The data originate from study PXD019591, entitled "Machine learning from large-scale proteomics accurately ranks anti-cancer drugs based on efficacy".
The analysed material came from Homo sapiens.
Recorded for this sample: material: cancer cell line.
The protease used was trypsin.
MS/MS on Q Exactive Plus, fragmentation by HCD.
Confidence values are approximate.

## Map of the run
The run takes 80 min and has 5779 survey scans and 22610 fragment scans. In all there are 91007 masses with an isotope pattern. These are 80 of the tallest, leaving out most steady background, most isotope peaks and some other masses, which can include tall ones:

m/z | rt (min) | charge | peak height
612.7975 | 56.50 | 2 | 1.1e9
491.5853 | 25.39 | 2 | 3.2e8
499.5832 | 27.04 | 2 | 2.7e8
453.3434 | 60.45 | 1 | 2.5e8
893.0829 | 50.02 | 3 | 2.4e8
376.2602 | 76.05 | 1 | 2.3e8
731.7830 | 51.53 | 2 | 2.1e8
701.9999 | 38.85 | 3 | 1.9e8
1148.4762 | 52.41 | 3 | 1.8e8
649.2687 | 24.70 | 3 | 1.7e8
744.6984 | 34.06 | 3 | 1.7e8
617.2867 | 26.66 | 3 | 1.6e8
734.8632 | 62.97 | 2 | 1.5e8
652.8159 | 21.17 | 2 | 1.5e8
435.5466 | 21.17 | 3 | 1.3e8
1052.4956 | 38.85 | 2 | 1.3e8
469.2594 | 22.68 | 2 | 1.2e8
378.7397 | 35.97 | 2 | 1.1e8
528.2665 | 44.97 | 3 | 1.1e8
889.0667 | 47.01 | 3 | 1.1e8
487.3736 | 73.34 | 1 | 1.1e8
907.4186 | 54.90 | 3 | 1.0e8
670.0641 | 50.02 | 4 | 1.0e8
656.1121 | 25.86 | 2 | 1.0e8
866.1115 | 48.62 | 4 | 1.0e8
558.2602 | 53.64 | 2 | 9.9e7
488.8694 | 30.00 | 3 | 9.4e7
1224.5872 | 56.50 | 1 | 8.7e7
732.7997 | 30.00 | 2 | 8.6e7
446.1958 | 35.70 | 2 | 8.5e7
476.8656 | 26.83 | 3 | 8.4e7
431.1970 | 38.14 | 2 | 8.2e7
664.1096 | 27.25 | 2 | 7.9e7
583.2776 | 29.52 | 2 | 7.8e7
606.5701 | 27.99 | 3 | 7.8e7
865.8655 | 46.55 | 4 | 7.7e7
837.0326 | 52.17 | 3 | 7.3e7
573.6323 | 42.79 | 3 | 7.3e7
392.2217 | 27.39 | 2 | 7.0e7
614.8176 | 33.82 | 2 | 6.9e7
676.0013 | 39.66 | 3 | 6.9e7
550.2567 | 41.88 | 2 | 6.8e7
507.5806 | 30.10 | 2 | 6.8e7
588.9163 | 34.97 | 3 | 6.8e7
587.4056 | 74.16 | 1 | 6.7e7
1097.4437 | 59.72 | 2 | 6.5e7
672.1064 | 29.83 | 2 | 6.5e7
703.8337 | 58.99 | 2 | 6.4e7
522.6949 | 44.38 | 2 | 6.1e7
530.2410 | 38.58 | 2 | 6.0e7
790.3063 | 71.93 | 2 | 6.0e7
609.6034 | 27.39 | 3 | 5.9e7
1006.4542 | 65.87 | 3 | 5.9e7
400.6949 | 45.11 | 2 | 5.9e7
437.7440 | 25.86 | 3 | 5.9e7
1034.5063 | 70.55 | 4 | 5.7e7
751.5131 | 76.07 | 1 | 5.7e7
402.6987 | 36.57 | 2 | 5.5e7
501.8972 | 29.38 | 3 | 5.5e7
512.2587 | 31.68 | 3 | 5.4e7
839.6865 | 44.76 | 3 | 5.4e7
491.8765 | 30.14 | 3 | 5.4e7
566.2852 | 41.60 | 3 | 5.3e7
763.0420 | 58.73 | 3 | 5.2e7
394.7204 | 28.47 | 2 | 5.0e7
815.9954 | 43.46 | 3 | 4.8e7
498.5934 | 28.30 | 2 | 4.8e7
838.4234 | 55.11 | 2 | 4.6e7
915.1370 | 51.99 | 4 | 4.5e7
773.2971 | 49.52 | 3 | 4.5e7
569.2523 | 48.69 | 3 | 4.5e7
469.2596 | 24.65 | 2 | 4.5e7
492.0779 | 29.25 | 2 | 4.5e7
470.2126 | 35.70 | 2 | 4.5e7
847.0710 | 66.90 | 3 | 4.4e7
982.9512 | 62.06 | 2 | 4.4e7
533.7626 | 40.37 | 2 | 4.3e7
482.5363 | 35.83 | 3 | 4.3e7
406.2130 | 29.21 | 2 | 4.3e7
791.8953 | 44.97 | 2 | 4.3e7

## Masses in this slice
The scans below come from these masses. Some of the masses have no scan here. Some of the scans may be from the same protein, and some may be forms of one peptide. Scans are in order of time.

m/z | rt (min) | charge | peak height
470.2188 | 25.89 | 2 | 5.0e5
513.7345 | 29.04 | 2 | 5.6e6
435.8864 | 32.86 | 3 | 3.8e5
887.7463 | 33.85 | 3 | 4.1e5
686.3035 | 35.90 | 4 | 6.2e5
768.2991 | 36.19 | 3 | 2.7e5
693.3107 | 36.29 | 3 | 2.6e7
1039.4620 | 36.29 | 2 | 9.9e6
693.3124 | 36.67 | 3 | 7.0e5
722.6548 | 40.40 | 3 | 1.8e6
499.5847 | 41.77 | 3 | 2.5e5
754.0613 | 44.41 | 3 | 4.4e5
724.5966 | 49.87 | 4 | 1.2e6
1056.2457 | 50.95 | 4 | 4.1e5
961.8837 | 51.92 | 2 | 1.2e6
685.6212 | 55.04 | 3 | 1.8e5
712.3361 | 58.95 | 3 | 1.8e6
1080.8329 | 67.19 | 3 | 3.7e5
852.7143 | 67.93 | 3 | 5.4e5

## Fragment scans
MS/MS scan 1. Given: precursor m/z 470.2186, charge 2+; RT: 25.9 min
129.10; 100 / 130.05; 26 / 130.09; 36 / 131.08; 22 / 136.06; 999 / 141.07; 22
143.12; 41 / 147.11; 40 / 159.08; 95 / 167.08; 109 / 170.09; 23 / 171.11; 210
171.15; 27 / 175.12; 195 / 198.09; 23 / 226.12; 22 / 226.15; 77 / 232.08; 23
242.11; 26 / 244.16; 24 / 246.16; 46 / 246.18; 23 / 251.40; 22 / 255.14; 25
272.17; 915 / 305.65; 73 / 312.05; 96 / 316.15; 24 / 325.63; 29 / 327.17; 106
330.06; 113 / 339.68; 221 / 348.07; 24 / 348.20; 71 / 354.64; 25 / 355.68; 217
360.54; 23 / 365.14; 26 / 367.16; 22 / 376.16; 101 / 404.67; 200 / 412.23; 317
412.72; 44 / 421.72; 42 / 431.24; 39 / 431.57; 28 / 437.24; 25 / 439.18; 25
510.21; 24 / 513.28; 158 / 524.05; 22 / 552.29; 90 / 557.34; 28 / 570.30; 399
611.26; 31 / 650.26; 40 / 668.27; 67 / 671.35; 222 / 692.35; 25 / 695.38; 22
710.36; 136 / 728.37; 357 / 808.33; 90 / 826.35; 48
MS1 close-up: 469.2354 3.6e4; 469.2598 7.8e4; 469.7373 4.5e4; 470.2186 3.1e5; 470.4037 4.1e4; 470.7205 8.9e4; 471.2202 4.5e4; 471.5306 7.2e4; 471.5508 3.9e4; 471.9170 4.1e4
Call: LGTGTAS(+79.97)PR [secure, 99%]
Source protein: Bridging integrator 2 (BIN2, Q9UBW5)
Ion assignments: internal GT-28 = 131.08; internal GT-18 = 141.07; a2 = 143.12; internal GT = 159.08; b2 = 171.11; y1 = 175.12; a3 = 244.16; y2-17 = 255.14; y2 = 272.17; y6-18^2+ = 325.63; y7-18^2+ = 376.16; y8-18^2+ = 404.67; y4-98 = 412.23; y4 = 510.21; y5-98 = 513.28; y6-98 = 570.30; y5 = 611.26; y7-98 = 671.35; y8-98 = 728.37; y8-18 = 808.33; y8 = 826.35

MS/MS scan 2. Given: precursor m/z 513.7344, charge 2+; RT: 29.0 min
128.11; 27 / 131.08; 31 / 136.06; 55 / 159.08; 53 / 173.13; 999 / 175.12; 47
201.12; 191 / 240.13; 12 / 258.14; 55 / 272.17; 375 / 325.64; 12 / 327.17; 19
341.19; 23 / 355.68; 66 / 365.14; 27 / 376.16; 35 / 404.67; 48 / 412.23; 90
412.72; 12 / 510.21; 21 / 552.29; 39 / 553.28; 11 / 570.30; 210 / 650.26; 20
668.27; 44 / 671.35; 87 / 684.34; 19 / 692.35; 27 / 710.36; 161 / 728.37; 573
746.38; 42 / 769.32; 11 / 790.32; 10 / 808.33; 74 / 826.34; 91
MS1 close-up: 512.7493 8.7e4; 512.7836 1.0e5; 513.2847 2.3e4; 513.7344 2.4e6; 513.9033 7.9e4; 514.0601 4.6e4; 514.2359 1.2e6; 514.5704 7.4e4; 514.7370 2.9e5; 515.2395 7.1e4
Relative to scan 1, the neutral mass is about 87.03 Da heavier. Recurring here: scan 1's y1, y2, y4 and y8. Shifted by that mass: scan 1's b2 to 258.14 (b3 here).
Call: SLGTGTAS(+79.97)PR [secure, 99%]
Source protein: Bridging integrator 2 (BIN2, Q9UBW5)
Ion assignments: internal GT-28 = 131.08; internal GT = 159.08; a2 = 173.13; y1 = 175.12; b2 = 201.12; b3-18 = 240.13; b3 = 258.14; y2 = 272.17; y6-18^2+ = 325.64; y3-98 = 341.19; y7-18^2+ = 376.16; y8-18^2+ = 404.67; y4-98 = 412.23; y4 = 510.21; y6-18 = 650.26; y7-98 = 671.35; y8-98 = 728.37; y7 = 769.32; y8-18 = 808.33; y8 = 826.34

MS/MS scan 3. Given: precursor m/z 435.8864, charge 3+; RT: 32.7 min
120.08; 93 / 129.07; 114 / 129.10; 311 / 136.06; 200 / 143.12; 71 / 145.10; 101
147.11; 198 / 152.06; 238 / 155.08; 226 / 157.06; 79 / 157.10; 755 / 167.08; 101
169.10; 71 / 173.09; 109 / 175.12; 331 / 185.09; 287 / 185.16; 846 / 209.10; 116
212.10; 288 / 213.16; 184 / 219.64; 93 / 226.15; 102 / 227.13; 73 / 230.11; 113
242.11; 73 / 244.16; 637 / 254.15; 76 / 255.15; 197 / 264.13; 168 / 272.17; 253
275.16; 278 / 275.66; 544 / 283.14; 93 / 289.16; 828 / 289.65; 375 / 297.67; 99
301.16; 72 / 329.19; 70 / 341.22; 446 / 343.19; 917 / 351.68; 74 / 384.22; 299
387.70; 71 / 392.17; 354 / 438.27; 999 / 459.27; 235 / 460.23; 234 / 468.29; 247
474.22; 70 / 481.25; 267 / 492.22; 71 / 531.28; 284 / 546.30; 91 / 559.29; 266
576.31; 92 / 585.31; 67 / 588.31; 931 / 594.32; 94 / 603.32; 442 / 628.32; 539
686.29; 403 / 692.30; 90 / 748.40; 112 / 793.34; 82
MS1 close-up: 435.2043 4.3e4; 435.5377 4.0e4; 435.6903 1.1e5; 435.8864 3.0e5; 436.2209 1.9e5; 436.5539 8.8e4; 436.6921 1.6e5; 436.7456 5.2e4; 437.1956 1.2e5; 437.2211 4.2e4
Call: LVGATATSS(+79.97)PPPK [favoured, 80%]; alternatively LVGATATS(+79.97)SPPPK [outside chance, 15%]
Source protein: UAP56-interacting factor (FYTTD1, Q96QD9)
Ion assignments for the first candidate: y1-18 = 129.10; y1 = 147.11; a2 = 185.16; internal GAT-18 = 212.10; b2 = 213.16; y4^2+ = 219.64; y2-18 = 226.15; internal GAT = 230.11; y2 = 244.16; y5-98^2+ = 254.15; y6-98^2+ = 297.67; b4 = 341.22; y4 = 438.27; y9-18^2+ = 474.22; y6-98 = 594.32; y6 = 692.30; y7 = 793.34

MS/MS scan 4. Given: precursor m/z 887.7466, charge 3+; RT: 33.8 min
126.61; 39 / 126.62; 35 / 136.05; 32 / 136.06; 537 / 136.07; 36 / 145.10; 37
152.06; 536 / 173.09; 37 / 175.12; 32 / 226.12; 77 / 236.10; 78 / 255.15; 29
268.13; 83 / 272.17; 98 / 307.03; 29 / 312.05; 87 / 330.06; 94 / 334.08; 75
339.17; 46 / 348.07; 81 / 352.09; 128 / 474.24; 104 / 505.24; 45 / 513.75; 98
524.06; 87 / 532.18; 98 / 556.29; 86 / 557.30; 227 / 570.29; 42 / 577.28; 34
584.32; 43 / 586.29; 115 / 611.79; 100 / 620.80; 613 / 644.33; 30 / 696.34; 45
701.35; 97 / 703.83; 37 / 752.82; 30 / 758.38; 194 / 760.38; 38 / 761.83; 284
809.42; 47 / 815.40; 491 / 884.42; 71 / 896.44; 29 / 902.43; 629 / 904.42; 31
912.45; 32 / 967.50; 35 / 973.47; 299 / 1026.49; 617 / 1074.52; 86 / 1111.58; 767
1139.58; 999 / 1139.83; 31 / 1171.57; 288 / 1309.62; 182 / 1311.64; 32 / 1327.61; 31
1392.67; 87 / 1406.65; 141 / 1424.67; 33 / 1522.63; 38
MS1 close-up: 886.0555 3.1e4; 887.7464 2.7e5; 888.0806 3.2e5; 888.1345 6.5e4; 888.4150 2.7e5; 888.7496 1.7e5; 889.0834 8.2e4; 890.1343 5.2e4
Call: ATASPRPSSGNIPSS(+79.97)PTASGGGSPTSPR [probable, 85%]; alternatively ATASPRPSSGNIPS(+79.97)SPTASGGGSPTSPR [outside chance, 10%]
Source protein: Bridging integrator 2 (BIN2, Q9UBW5)
Ion assignments for the first candidate: a2 = 145.10; b2 = 173.09; y1 = 175.12; b3-18 = 226.12; y2-17 = 255.15; y2 = 272.17; internal PSS(+79.97)-18 = 334.08; internal PSS(+79.97) = 352.09; b11-17^2+ = 505.24; b11^2+ = 513.75; y5 = 557.30; b12^2+ = 570.29; y13-18^2+ = 577.28; b6 = 584.32; y13^2+ = 586.29; y14-98^2+ = 620.80; y6 = 644.33; y7 = 701.35; y16-18^2+ = 752.82; y8 = 758.38; y16^2+ = 761.83; y9 = 815.40; y10-18 = 884.42; y10 = 902.43; b10 = 912.45; y11 = 973.47; b11 = 1026.49; y12 = 1074.52; a12 = 1111.58; b12 = 1139.58; y13 = 1171.57; y15-98 = 1327.61; b15-98 = 1392.67; y16-98 = 1424.67

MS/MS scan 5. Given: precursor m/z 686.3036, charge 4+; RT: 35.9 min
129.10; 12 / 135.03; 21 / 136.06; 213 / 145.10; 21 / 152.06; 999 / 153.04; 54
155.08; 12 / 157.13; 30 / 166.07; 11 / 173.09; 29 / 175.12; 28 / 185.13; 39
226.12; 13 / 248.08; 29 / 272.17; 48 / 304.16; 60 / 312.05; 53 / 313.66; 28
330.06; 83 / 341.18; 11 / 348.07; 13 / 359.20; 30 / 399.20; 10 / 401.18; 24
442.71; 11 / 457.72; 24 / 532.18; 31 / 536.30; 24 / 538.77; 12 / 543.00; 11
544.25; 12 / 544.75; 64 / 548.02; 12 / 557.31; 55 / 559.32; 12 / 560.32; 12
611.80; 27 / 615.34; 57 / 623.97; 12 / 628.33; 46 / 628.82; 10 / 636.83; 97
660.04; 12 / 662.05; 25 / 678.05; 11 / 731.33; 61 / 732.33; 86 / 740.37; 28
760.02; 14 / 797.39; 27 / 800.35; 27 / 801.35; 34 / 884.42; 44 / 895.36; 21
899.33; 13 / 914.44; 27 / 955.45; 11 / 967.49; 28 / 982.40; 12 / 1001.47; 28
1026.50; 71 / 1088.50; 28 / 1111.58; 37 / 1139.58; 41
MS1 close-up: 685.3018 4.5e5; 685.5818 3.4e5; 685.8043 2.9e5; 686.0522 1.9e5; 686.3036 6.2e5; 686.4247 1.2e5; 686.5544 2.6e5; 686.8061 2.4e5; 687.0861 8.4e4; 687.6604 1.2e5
Call: ATASPRPSSGNIPSS(+79.97)PTASGGGS(+79.97)PTSPR selected as M+1 [favoured, 65%]; alternatively ATASPRPSSGNIPS(+79.97)SPTASGGGS(+79.97)PTSPR selected as M+1 [outside chance, 20%]
Source protein: Bridging integrator 2 (BIN2, Q9UBW5)
Ion assignments for the first candidate: a2 = 145.10; b2-18 = 155.08; b2 = 173.09; y1 = 175.12; b3-18 = 226.12; y2 = 272.17; y6-98^2+ = 313.66; y3 = 359.20; y9-98^2+ = 399.20; y10-98^2+ = 442.71; y5 = 557.31; y8-98 = 740.37; y9-98 = 797.39; y10-98 = 884.42; y9 = 895.36; y11-98 = 955.45; y10 = 982.40; b11 = 1026.50; a12 = 1111.58; b12 = 1139.58

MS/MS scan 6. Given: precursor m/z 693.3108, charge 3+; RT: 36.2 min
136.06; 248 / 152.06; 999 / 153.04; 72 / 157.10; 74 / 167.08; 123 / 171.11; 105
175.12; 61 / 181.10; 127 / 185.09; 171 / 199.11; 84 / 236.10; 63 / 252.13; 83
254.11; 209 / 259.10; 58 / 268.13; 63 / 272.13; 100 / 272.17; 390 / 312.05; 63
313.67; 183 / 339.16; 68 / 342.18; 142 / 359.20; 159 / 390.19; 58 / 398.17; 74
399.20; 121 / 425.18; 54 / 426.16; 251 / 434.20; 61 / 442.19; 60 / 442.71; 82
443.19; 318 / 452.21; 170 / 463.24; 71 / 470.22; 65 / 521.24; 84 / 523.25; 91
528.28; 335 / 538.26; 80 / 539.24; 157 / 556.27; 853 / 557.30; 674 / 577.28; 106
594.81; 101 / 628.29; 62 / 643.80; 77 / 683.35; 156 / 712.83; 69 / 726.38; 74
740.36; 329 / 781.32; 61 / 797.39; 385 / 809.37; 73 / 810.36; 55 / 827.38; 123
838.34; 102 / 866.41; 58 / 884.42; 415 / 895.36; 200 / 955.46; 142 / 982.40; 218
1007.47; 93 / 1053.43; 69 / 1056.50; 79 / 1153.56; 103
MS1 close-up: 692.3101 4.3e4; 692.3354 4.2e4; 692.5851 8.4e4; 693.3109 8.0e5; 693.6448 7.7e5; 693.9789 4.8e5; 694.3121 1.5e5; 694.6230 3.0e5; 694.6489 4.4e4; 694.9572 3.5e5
Compared with scan 4, this peptide measures about 583.31 Da lighter. Shared peaks include scan 4's y1, y2 and y5. Moved by the same mass: that scan's b11 to 443.19 (b5 here), b12 to 556.27 (b6 here).
Call: PSSGNIPSSPTASGGGS(+79.97)PTSPR [secure, 99%]
Source protein: Bridging integrator 2 (BIN2, Q9UBW5)
Ion assignments: a2 = 157.10; b2-18 = 167.08; internal PT-28 = 171.11; y1 = 175.12; internal PT-18 = 181.10; b2 = 185.09; internal PT = 199.11; b3-18 = 254.11; internal SGN = 259.10; b3 = 272.13; y2 = 272.17; y6-98^2+ = 313.67; y3-17 = 342.18; y3 = 359.20; y9-98^2+ = 399.20; b5-18 = 425.18; b5-17 = 426.16; y10-98^2+ = 442.71; b5 = 443.19; internal PSSPT = 470.22; a6 = 528.28; b6-18 = 538.26; b6-17 = 539.24; b6 = 556.27; y5 = 557.30; y13-98^2+ = 577.28; y7-98 = 683.35; y16-98^2+ = 712.83; b8 = 740.36; y7 = 781.32; y9-98 = 797.39; b9-18 = 809.37; b9-17 = 810.36; b9 = 827.38; y8 = 838.34; y10-98 = 884.42; y9 = 895.36; y11-98 = 955.46; y10 = 982.40; b11-18 = 1007.47; y11 = 1053.43; y12-98 = 1056.50; y13-98 = 1153.56

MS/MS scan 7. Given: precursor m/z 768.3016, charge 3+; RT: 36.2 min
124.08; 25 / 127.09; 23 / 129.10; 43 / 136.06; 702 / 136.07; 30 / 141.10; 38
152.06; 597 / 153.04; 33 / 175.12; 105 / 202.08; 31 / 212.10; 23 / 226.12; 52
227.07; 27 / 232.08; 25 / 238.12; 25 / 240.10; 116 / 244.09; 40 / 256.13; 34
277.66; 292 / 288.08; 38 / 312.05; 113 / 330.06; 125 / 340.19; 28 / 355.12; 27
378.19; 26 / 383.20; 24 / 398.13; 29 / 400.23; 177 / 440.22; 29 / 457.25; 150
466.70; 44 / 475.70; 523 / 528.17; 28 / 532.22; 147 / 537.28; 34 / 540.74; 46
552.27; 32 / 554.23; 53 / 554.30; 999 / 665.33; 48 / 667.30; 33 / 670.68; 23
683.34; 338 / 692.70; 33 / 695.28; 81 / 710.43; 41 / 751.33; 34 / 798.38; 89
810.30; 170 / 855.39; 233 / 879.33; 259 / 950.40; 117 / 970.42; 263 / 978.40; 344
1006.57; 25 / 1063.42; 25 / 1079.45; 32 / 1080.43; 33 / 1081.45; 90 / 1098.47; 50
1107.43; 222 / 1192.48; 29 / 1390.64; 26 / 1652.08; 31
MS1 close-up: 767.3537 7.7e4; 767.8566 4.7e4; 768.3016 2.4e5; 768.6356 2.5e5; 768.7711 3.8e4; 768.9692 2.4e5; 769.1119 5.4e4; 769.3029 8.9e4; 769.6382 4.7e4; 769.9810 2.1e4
Call: MREDYDS(+79.97)VEQDGDEPGPQR [secure, 99%]
Source protein: RNA-binding protein 8A (RBM8A, Q9Y5S9)
Ion assignments: imm(Y) = 136.07; y1 = 175.12; internal PQ = 226.12; internal QD = 244.09; y5^2+ = 277.66; internal DGD = 288.08; y3-17 = 383.20; y3 = 400.23; y4-17 = 440.22; y4 = 457.25; b4 = 532.22; y5-17 = 537.28; y10-18^2+ = 540.74; b9-98^2+ = 554.23; y5 = 554.30; y6-18 = 665.33; y6 = 683.34; b5 = 695.28; y7 = 798.38; b6 = 810.30; y8 = 855.39; b7-98 = 879.33; y9 = 970.42; b8-98 = 978.40; y10-17 = 1081.45; y10 = 1098.47; b9-98 = 1107.43

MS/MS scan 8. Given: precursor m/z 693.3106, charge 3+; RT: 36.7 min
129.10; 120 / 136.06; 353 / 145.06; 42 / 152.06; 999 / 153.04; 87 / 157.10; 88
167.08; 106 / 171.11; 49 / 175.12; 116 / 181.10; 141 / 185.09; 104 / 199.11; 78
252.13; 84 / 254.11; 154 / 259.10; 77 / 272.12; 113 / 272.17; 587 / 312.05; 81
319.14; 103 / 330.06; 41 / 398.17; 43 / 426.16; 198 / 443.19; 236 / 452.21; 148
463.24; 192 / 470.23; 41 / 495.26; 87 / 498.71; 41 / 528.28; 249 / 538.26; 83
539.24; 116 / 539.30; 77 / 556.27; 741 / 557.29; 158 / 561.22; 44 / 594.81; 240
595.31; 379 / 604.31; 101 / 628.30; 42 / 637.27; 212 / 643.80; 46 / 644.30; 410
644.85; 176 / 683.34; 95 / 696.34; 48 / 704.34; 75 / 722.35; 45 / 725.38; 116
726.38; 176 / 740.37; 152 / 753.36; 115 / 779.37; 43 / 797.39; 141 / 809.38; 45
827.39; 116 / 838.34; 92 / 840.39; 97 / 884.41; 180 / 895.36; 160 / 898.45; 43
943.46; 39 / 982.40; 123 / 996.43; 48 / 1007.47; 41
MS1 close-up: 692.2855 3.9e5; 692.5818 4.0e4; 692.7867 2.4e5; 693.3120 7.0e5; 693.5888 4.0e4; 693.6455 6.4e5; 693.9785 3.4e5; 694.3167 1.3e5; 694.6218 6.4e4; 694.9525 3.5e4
The same precursor as scan 6. A modification may sit on another residue here, which would move the fragments between the two sites. The peaks in common include that scan's b5, b6, b9, y1, y2, y8, y9 and y10.
Call: PSSGNIPSSPTASGGGSPTS(+79.97)PR [probable, 95%]
Source protein: Bridging integrator 2 (BIN2, Q9UBW5)
Ion assignments: internal SG = 145.06; a2 = 157.10; b2-18 = 167.08; internal PT-28 = 171.11; y1 = 175.12; internal PT-18 = 181.10; b2 = 185.09; internal PT = 199.11; b3-18 = 254.11; internal SGN = 259.10; b3 = 272.12; y2 = 272.17; y5^2+ = 319.14; b5-17 = 426.16; b5 = 443.19; internal PSSPT = 470.23; a6 = 528.28; b6-18 = 538.26; b6-17 = 539.24; b6 = 556.27; y5 = 637.27; y7-98 = 683.34; b8-18 = 722.35; y9-98 = 797.39; b9-18 = 809.38; b9 = 827.39; y8 = 838.34; y10-98 = 884.41; y9 = 895.36; y10 = 982.40; b11-18 = 1007.47

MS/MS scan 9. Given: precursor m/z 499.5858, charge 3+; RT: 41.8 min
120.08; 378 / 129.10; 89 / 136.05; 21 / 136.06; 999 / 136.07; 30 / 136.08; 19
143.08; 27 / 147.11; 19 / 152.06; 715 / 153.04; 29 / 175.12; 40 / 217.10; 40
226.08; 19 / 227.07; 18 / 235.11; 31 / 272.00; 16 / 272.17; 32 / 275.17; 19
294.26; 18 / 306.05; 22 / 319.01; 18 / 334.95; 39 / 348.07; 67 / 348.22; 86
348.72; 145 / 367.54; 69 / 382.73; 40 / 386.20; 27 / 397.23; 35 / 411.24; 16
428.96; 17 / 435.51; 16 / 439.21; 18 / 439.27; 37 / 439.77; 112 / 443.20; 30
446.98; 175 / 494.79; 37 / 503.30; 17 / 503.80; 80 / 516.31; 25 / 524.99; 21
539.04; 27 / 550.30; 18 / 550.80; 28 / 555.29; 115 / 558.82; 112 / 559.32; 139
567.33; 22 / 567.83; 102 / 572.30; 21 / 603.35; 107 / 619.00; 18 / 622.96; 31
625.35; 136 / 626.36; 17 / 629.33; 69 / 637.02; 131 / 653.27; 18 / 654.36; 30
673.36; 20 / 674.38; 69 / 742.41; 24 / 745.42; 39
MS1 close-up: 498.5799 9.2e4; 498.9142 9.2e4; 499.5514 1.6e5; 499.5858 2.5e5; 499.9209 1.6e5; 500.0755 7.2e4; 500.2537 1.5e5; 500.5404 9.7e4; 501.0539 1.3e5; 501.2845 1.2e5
Call: RVTS(+79.97)EVAASLQQK [favoured, 65%]; alternatively RVT(+79.97)SEVAASLQQK [outside chance, 30%]
Source protein: G patch domain-containing protein 2-like (GPATCH2L, Q9NWQ4)
Ion assignments for the first candidate: b2-17^2+ = 120.08; y1-18 = 129.10; y1 = 147.11; y2 = 275.17; y3-17 = 386.20; y4 = 516.31; b5-98 = 555.29; y11-98^2+ = 572.30; y5 = 603.35; b5 = 653.27; b6-98 = 654.36; y6 = 674.38; y7 = 745.42

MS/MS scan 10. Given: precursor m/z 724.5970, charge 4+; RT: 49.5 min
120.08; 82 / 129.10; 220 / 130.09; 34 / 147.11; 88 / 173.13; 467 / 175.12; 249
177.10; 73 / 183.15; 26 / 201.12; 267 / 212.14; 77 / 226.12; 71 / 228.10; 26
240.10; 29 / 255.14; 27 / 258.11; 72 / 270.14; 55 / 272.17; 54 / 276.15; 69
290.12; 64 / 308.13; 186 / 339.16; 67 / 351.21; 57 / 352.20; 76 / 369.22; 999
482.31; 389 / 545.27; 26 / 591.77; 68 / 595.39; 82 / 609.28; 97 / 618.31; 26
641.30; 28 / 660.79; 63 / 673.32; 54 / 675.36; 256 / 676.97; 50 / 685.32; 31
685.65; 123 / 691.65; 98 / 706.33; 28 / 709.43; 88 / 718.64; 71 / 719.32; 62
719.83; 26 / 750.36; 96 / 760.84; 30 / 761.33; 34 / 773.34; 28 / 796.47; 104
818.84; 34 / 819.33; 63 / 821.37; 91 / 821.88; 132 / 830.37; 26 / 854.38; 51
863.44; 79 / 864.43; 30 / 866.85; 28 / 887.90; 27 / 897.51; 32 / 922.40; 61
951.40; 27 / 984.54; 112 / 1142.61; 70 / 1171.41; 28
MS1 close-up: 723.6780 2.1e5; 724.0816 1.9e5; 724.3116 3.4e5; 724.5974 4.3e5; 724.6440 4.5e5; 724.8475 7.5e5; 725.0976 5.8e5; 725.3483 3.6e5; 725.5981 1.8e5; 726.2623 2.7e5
Call: TVSS(+79.97)PPTS(+79.97)PRPGSAATVSASTSNIIPPR [outside chance, 30%]; alternatively TVS(+79.97)SPPTS(+79.97)PRPGSAATVSASTSNIIPPR [outside chance, 15%]; alternatively TVS(+79.97)S(+79.97)PPTSPRPGSAATVSASTSNIIPPR [outside chance, 15%]; alternatively TVSS(+79.97)PPTSPRPGS(+79.97)AATVSASTSNIIPPR [outside chance, 5%]
Source protein: Signal recognition particle subunit SRP72 (SRP72, O76094), if the peptide is right
Ion assignments for the first candidate: a2 = 173.13; y1 = 175.12; b2 = 201.12; y2-17 = 255.14; b3-18 = 270.14; y2 = 272.17; y3-18 = 351.21; y3-17 = 352.20; y3 = 369.22; y4 = 482.31; y5 = 595.39; y6 = 709.43; y7 = 796.47; b16-18^2+ = 818.84; b8-98 = 819.33; y8 = 897.51; y9 = 984.54; y11 = 1142.61

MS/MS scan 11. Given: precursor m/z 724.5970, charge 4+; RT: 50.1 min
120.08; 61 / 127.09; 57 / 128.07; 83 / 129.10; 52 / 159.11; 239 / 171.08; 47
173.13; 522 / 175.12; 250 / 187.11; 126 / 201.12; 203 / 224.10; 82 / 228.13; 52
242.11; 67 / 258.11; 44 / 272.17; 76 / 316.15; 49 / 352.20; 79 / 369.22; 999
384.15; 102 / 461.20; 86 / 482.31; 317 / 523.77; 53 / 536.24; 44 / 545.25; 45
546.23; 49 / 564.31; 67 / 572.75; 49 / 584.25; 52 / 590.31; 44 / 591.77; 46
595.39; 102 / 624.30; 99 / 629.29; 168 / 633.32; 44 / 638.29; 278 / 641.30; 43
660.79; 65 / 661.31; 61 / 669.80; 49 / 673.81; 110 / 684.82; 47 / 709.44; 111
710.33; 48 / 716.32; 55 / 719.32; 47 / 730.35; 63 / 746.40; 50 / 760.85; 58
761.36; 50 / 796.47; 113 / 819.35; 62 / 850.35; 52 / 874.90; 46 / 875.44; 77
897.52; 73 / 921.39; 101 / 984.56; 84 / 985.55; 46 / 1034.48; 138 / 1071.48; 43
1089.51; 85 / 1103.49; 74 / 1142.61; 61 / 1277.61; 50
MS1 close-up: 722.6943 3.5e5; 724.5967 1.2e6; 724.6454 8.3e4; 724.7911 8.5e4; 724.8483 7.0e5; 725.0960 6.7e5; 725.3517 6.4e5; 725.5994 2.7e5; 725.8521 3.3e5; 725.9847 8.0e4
Call: TVSS(+79.97)PPTS(+79.97)PRPGSAATVSASTSNIIPPR [outside chance, 30%]; alternatively TVSS(+79.97)PPTSPRPGS(+79.97)AATVSASTSNIIPPR [outside chance, 10%]; alternatively TVS(+79.97)S(+79.97)PPTSPRPGSAATVSASTSNIIPPR [outside chance, 10%]; alternatively TVS(+79.97)SPPTS(+79.97)PRPGSAATVSASTSNIIPPR [outside chance, 10%]
Source protein: Signal recognition particle subunit SRP72 (SRP72, O76094), if the peptide is right
Ion assignments for the first candidate: internal VS-28 = 159.11; a2 = 173.13; y1 = 175.12; internal VS = 187.11; b2 = 201.12; internal PGS-18 = 224.10; internal NI = 228.13; internal PGS = 242.11; y2 = 272.17; y3-17 = 352.20; y3 = 369.22; y4 = 482.31; y5 = 595.39; y6 = 709.44; internal PPTS(+79.97)PR = 716.32; y7 = 796.47; y8 = 897.52; y9 = 984.56; y11 = 1142.61

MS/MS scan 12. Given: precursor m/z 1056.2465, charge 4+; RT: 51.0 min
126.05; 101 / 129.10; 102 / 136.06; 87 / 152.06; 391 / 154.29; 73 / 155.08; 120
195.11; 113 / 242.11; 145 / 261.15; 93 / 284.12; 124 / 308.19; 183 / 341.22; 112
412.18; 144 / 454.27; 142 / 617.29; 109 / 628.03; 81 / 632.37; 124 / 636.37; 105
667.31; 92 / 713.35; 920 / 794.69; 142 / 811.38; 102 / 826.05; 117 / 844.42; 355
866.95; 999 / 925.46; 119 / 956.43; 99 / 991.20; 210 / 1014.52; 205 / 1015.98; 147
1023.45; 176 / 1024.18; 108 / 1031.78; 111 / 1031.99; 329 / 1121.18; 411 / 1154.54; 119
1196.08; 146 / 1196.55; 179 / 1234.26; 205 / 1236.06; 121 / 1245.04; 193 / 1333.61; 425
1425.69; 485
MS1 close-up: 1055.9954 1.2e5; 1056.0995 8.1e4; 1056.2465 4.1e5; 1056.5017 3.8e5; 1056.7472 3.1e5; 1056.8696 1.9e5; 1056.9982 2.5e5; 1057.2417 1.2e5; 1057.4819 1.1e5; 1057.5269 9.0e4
Call: KNSQQDLNT(+79.97)PDTRPAGLEEADQPPLPGEQGINLDNSGPK selected as M+1 [outside chance, 35%]; alternatively KNS(+79.97)QQDLNTPDTRPAGLEEADQPPLPGEQGINLDNSGPK selected as M+1 [outside chance, 15%]
Source protein: Nuclear receptor coactivator 6 (NCOA6, Q14686), if the peptide is right
Ion assignments for the first candidate: y1-18 = 129.10; internal PG = 155.08; internal PP = 195.11; internal SGP = 242.11; internal PGE = 284.12; internal PPL = 308.19; internal INL = 341.22; internal ADQP = 412.18; y6 = 617.29; y14^2+ = 713.35; y8 = 844.42; y17^2+ = 866.95; y10 = 1014.52; b18^2+ = 1023.45; b22-98^2+ = 1196.08; b22-18^2+ = 1236.06; b22^2+ = 1245.04; b24-17^2+ = 1333.61; y14 = 1425.69

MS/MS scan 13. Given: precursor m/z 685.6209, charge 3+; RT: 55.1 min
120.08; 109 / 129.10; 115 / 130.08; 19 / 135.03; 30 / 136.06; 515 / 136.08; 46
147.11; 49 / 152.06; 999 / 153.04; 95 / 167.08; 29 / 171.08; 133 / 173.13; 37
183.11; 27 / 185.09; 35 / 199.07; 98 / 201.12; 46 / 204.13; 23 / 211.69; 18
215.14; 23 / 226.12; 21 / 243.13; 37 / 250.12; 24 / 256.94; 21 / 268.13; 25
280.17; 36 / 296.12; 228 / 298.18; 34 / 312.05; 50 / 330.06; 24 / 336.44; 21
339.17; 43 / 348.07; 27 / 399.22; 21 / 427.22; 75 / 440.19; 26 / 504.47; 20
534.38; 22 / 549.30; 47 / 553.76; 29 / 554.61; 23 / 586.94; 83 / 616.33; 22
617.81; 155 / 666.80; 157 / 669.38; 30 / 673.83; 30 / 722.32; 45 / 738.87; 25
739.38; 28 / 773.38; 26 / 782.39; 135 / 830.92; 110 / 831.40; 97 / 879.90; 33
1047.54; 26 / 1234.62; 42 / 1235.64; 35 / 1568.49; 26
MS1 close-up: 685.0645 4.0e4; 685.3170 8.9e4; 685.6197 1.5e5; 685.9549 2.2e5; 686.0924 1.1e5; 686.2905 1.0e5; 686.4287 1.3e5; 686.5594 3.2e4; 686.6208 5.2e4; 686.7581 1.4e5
Call: S(+79.97)EPSLEPESFRS(+79.97)PTFGK [favoured, 80%]; alternatively S(+79.97)EPSLEPES(+79.97)FRSPTFGK [outside chance, 15%]
Source protein: Palmitoyltransferase ZDHHC5 (ZDHHC5, Q9C0B5)
Ion assignments for the first candidate: imm(F) = 120.08; y1-18 = 129.10; y1-17 = 130.08; y1 = 147.11; b2-98 = 199.07; y2 = 204.13; internal PSL-18 = 280.17; b3-98 = 296.12; internal PSL = 298.18; y5 = 549.30; y9^2+ = 553.76; y15^3+ = 586.94; y11-98^2+ = 617.81; y11^2+ = 666.80; y12-18^2+ = 722.32; y13-98^2+ = 738.87; y14-98^2+ = 782.39; y15-98^2+ = 830.92; y14^2+ = 831.40; y15^2+ = 879.90; y11-98 = 1234.62

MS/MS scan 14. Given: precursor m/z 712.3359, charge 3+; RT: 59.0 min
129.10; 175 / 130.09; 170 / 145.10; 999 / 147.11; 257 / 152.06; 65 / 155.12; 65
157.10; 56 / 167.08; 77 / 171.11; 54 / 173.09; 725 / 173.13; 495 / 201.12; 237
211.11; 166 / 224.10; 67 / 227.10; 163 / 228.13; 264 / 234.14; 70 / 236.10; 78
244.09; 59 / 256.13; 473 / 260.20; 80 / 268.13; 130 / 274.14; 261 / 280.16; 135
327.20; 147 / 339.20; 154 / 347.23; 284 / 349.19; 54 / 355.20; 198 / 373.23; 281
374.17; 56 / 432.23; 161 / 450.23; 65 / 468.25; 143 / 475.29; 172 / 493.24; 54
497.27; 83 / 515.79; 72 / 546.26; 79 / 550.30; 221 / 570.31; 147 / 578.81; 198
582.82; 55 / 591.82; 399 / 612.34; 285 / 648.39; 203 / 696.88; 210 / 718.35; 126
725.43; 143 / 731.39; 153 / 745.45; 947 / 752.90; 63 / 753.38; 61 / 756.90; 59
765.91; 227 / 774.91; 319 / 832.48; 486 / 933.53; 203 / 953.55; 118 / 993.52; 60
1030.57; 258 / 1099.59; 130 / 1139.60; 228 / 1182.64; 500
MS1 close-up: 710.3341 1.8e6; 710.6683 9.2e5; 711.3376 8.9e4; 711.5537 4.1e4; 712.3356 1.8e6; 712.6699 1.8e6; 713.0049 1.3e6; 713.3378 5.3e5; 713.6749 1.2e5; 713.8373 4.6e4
Call: TATVSS(+79.97)PLTS(+79.97)PTSPSTLSLK [favoured, 75%]; alternatively TATVS(+79.97)SPLTS(+79.97)PTSPSTLSLK [outside chance, 10%]; alternatively TATVSSPLT(+79.97)S(+79.97)PTSPSTLSLK [outside chance, 5%]
Source protein: Bridging integrator 2 (BIN2, Q9UBW5)
Ion assignments for the first candidate: y1-18 = 129.10; y1-17 = 130.09; a2 = 145.10; y1 = 147.11; b2 = 173.09; internal TV-28 = 173.13; internal TV = 201.12; b3-18 = 256.13; y2 = 260.20; b3 = 274.14; y3 = 347.23; b4-18 = 355.20; y7^2+ = 373.23; y10^2+ = 515.79; y11-98^2+ = 550.30; y6 = 648.39; y7 = 745.45; y8 = 832.48; y9 = 933.53; y10 = 1030.57; y11-98 = 1099.59

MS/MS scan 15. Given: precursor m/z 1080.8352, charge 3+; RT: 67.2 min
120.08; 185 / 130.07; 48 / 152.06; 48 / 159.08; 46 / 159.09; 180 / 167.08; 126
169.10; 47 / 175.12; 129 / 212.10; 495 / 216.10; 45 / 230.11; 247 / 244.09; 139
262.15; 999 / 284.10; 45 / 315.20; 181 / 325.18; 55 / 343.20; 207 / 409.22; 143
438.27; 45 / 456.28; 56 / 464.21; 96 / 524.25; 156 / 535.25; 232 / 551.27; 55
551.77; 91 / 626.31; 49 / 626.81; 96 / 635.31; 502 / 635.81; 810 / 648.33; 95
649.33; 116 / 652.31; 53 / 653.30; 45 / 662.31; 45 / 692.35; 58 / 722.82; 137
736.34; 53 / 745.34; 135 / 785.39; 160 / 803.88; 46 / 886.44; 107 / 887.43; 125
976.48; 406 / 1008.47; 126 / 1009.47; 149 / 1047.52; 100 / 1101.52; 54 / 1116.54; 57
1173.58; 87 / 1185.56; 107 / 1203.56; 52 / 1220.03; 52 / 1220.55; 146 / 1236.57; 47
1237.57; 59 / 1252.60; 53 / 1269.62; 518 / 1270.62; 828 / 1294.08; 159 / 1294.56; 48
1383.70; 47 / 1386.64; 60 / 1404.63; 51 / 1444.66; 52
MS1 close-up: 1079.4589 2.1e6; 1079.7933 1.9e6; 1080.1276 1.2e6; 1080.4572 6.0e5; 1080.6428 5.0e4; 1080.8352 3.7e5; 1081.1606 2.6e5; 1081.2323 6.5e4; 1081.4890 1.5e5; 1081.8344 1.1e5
Call: QSGLGSQC(+57.02)TGLFSTTVLGGSSS(+79.97)APNLQDYAR selected as M+1 [favoured, 65%]; alternatively QSGLGSQC(+57.02)TGLFSTTVLGGSS(+79.97)SAPNLQDYAR selected as M+1 [outside chance, 15%]
Source protein: Inositol hexakisphosphate and diphosphoinositol-pentakisphosphate kinase 1 (PPIP5K1, Q6PFW1), if the peptide is right
Ion assignments for the first candidate: imm(F) = 120.08; y1 = 175.12; b2 = 216.10; y3 = 409.22; y4 = 524.25; y5 = 652.31; y8 = 976.48; y9 = 1047.52; y10-98 = 1116.54; y11-98 = 1203.56; b12 = 1236.57; b12 iso1 = 1237.57; y14-98 = 1404.63

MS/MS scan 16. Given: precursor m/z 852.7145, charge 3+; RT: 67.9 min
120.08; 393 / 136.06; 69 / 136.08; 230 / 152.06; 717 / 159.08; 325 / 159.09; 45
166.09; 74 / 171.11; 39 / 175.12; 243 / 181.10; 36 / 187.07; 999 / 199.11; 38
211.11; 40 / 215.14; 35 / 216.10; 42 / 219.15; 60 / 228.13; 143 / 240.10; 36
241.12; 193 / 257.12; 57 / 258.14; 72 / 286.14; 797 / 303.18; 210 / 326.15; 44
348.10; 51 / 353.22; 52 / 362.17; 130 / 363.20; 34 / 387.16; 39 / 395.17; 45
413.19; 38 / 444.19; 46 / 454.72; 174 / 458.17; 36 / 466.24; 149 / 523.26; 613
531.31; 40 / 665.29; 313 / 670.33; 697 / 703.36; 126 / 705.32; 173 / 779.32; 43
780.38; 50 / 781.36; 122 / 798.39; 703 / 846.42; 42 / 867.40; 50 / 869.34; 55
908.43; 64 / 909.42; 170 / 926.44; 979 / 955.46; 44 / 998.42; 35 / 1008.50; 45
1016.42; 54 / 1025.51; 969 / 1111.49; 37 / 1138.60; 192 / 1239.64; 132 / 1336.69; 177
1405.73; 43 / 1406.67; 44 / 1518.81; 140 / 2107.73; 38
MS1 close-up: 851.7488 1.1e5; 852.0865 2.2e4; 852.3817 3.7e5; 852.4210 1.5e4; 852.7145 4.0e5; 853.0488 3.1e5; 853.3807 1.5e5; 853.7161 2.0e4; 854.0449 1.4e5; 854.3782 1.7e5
Call: DAVFDGSSC(+57.02)IS(+79.97)PTIVQQFGYQR selected as M+1 [secure, 99%]
Source protein: RAF proto-oncogene serine/threonine-protein kinase (RAF1, P04049)
Ion assignments: imm(F) = 120.08; imm(Y) = 136.08; a2 = 159.08; internal AV = 171.11; y1 = 175.12; internal PT-18 = 181.10; b2 = 187.07; internal PT = 199.11; internal TI = 215.14; internal VQ = 228.13; internal QQ = 257.12; a3 = 258.14; b3 = 286.14; y2 = 303.18; internal VFD = 362.17; y3 = 466.24; y4 = 523.26; y5 = 670.33; y12-98^2+ = 703.36; b8 = 779.32; y6-17 = 781.36; y6 = 798.39; y7-17 = 909.42; y7 = 926.44; y17-98^2+ = 955.46; y8 = 1025.51; y9 = 1138.60; y10 = 1239.64; y11 = 1336.69; y12-98 = 1405.73; y13-98 = 1518.81

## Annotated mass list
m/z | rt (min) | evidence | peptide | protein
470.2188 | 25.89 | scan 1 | LGTGTAS(+79.97)PR | BIN2
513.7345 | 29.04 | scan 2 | SLGTGTAS(+79.97)PR | BIN2
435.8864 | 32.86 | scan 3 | LVGATATSS(+79.97)PPPK (site uncertain) | FYTTD1
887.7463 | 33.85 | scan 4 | ATASPRPSSGNIPSS(+79.97)PTASGGGSPTSPR (site uncertain) | BIN2
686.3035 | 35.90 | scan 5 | ATASPRPSSGNIPSS(+79.97)PTASGGGS(+79.97)PTSPR selected as M+1 (site uncertain) | BIN2
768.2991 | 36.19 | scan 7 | MREDYDS(+79.97)VEQDGDEPGPQR | RBM8A
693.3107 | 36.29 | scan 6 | PSSGNIPSSPTASGGGS(+79.97)PTSPR | BIN2
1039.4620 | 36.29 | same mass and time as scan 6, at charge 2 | PSSGNIPSSPTASGGGS(+79.97)PTSPR | BIN2
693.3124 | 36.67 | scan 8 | PSSGNIPSSPTASGGGSPTS(+79.97)PR | BIN2
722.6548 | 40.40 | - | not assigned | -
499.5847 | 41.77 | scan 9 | RVTS(+79.97)EVAASLQQK (site uncertain) | GPATCH2L
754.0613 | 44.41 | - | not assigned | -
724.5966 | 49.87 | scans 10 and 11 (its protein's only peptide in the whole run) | TVSS(+79.97)PPTS(+79.97)PRPGSAATVSASTSNIIPPR (only a guess) | SRP72, if the peptide is right (rests on one peptide)
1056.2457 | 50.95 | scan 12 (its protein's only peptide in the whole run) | KNSQQDLNT(+79.97)PDTRPAGLEEADQPPLPGEQGINLDNSGPK selected as M+1 (only a guess) | NCOA6, if the peptide is right (rests on one peptide)
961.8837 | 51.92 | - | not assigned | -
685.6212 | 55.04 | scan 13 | S(+79.97)EPSLEPESFRS(+79.97)PTFGK (site uncertain) | ZDHHC5
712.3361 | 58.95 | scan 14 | TATVSS(+79.97)PLTS(+79.97)PTSPSTLSLK (site uncertain) | BIN2
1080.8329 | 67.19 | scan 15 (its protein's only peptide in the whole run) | QSGLGSQC(+57.02)TGLFSTTVLGGSSS(+79.97)APNLQDYAR selected as M+1 (uncertain) | PPIP5K1, if the peptide is right (rests on one peptide)
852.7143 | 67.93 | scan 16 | DAVFDGSSC(+57.02)IS(+79.97)PTIVQQFGYQR selected as M+1 | RAF1

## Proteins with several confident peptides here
- Scans 1, 2, 4, 5, 6, 8 and 14: 5 peptides of Bridging integrator 2 (BIN2, Q9UBW5). These scans cover residues 268-287, 422-449 and 451-460 of its 565 residues.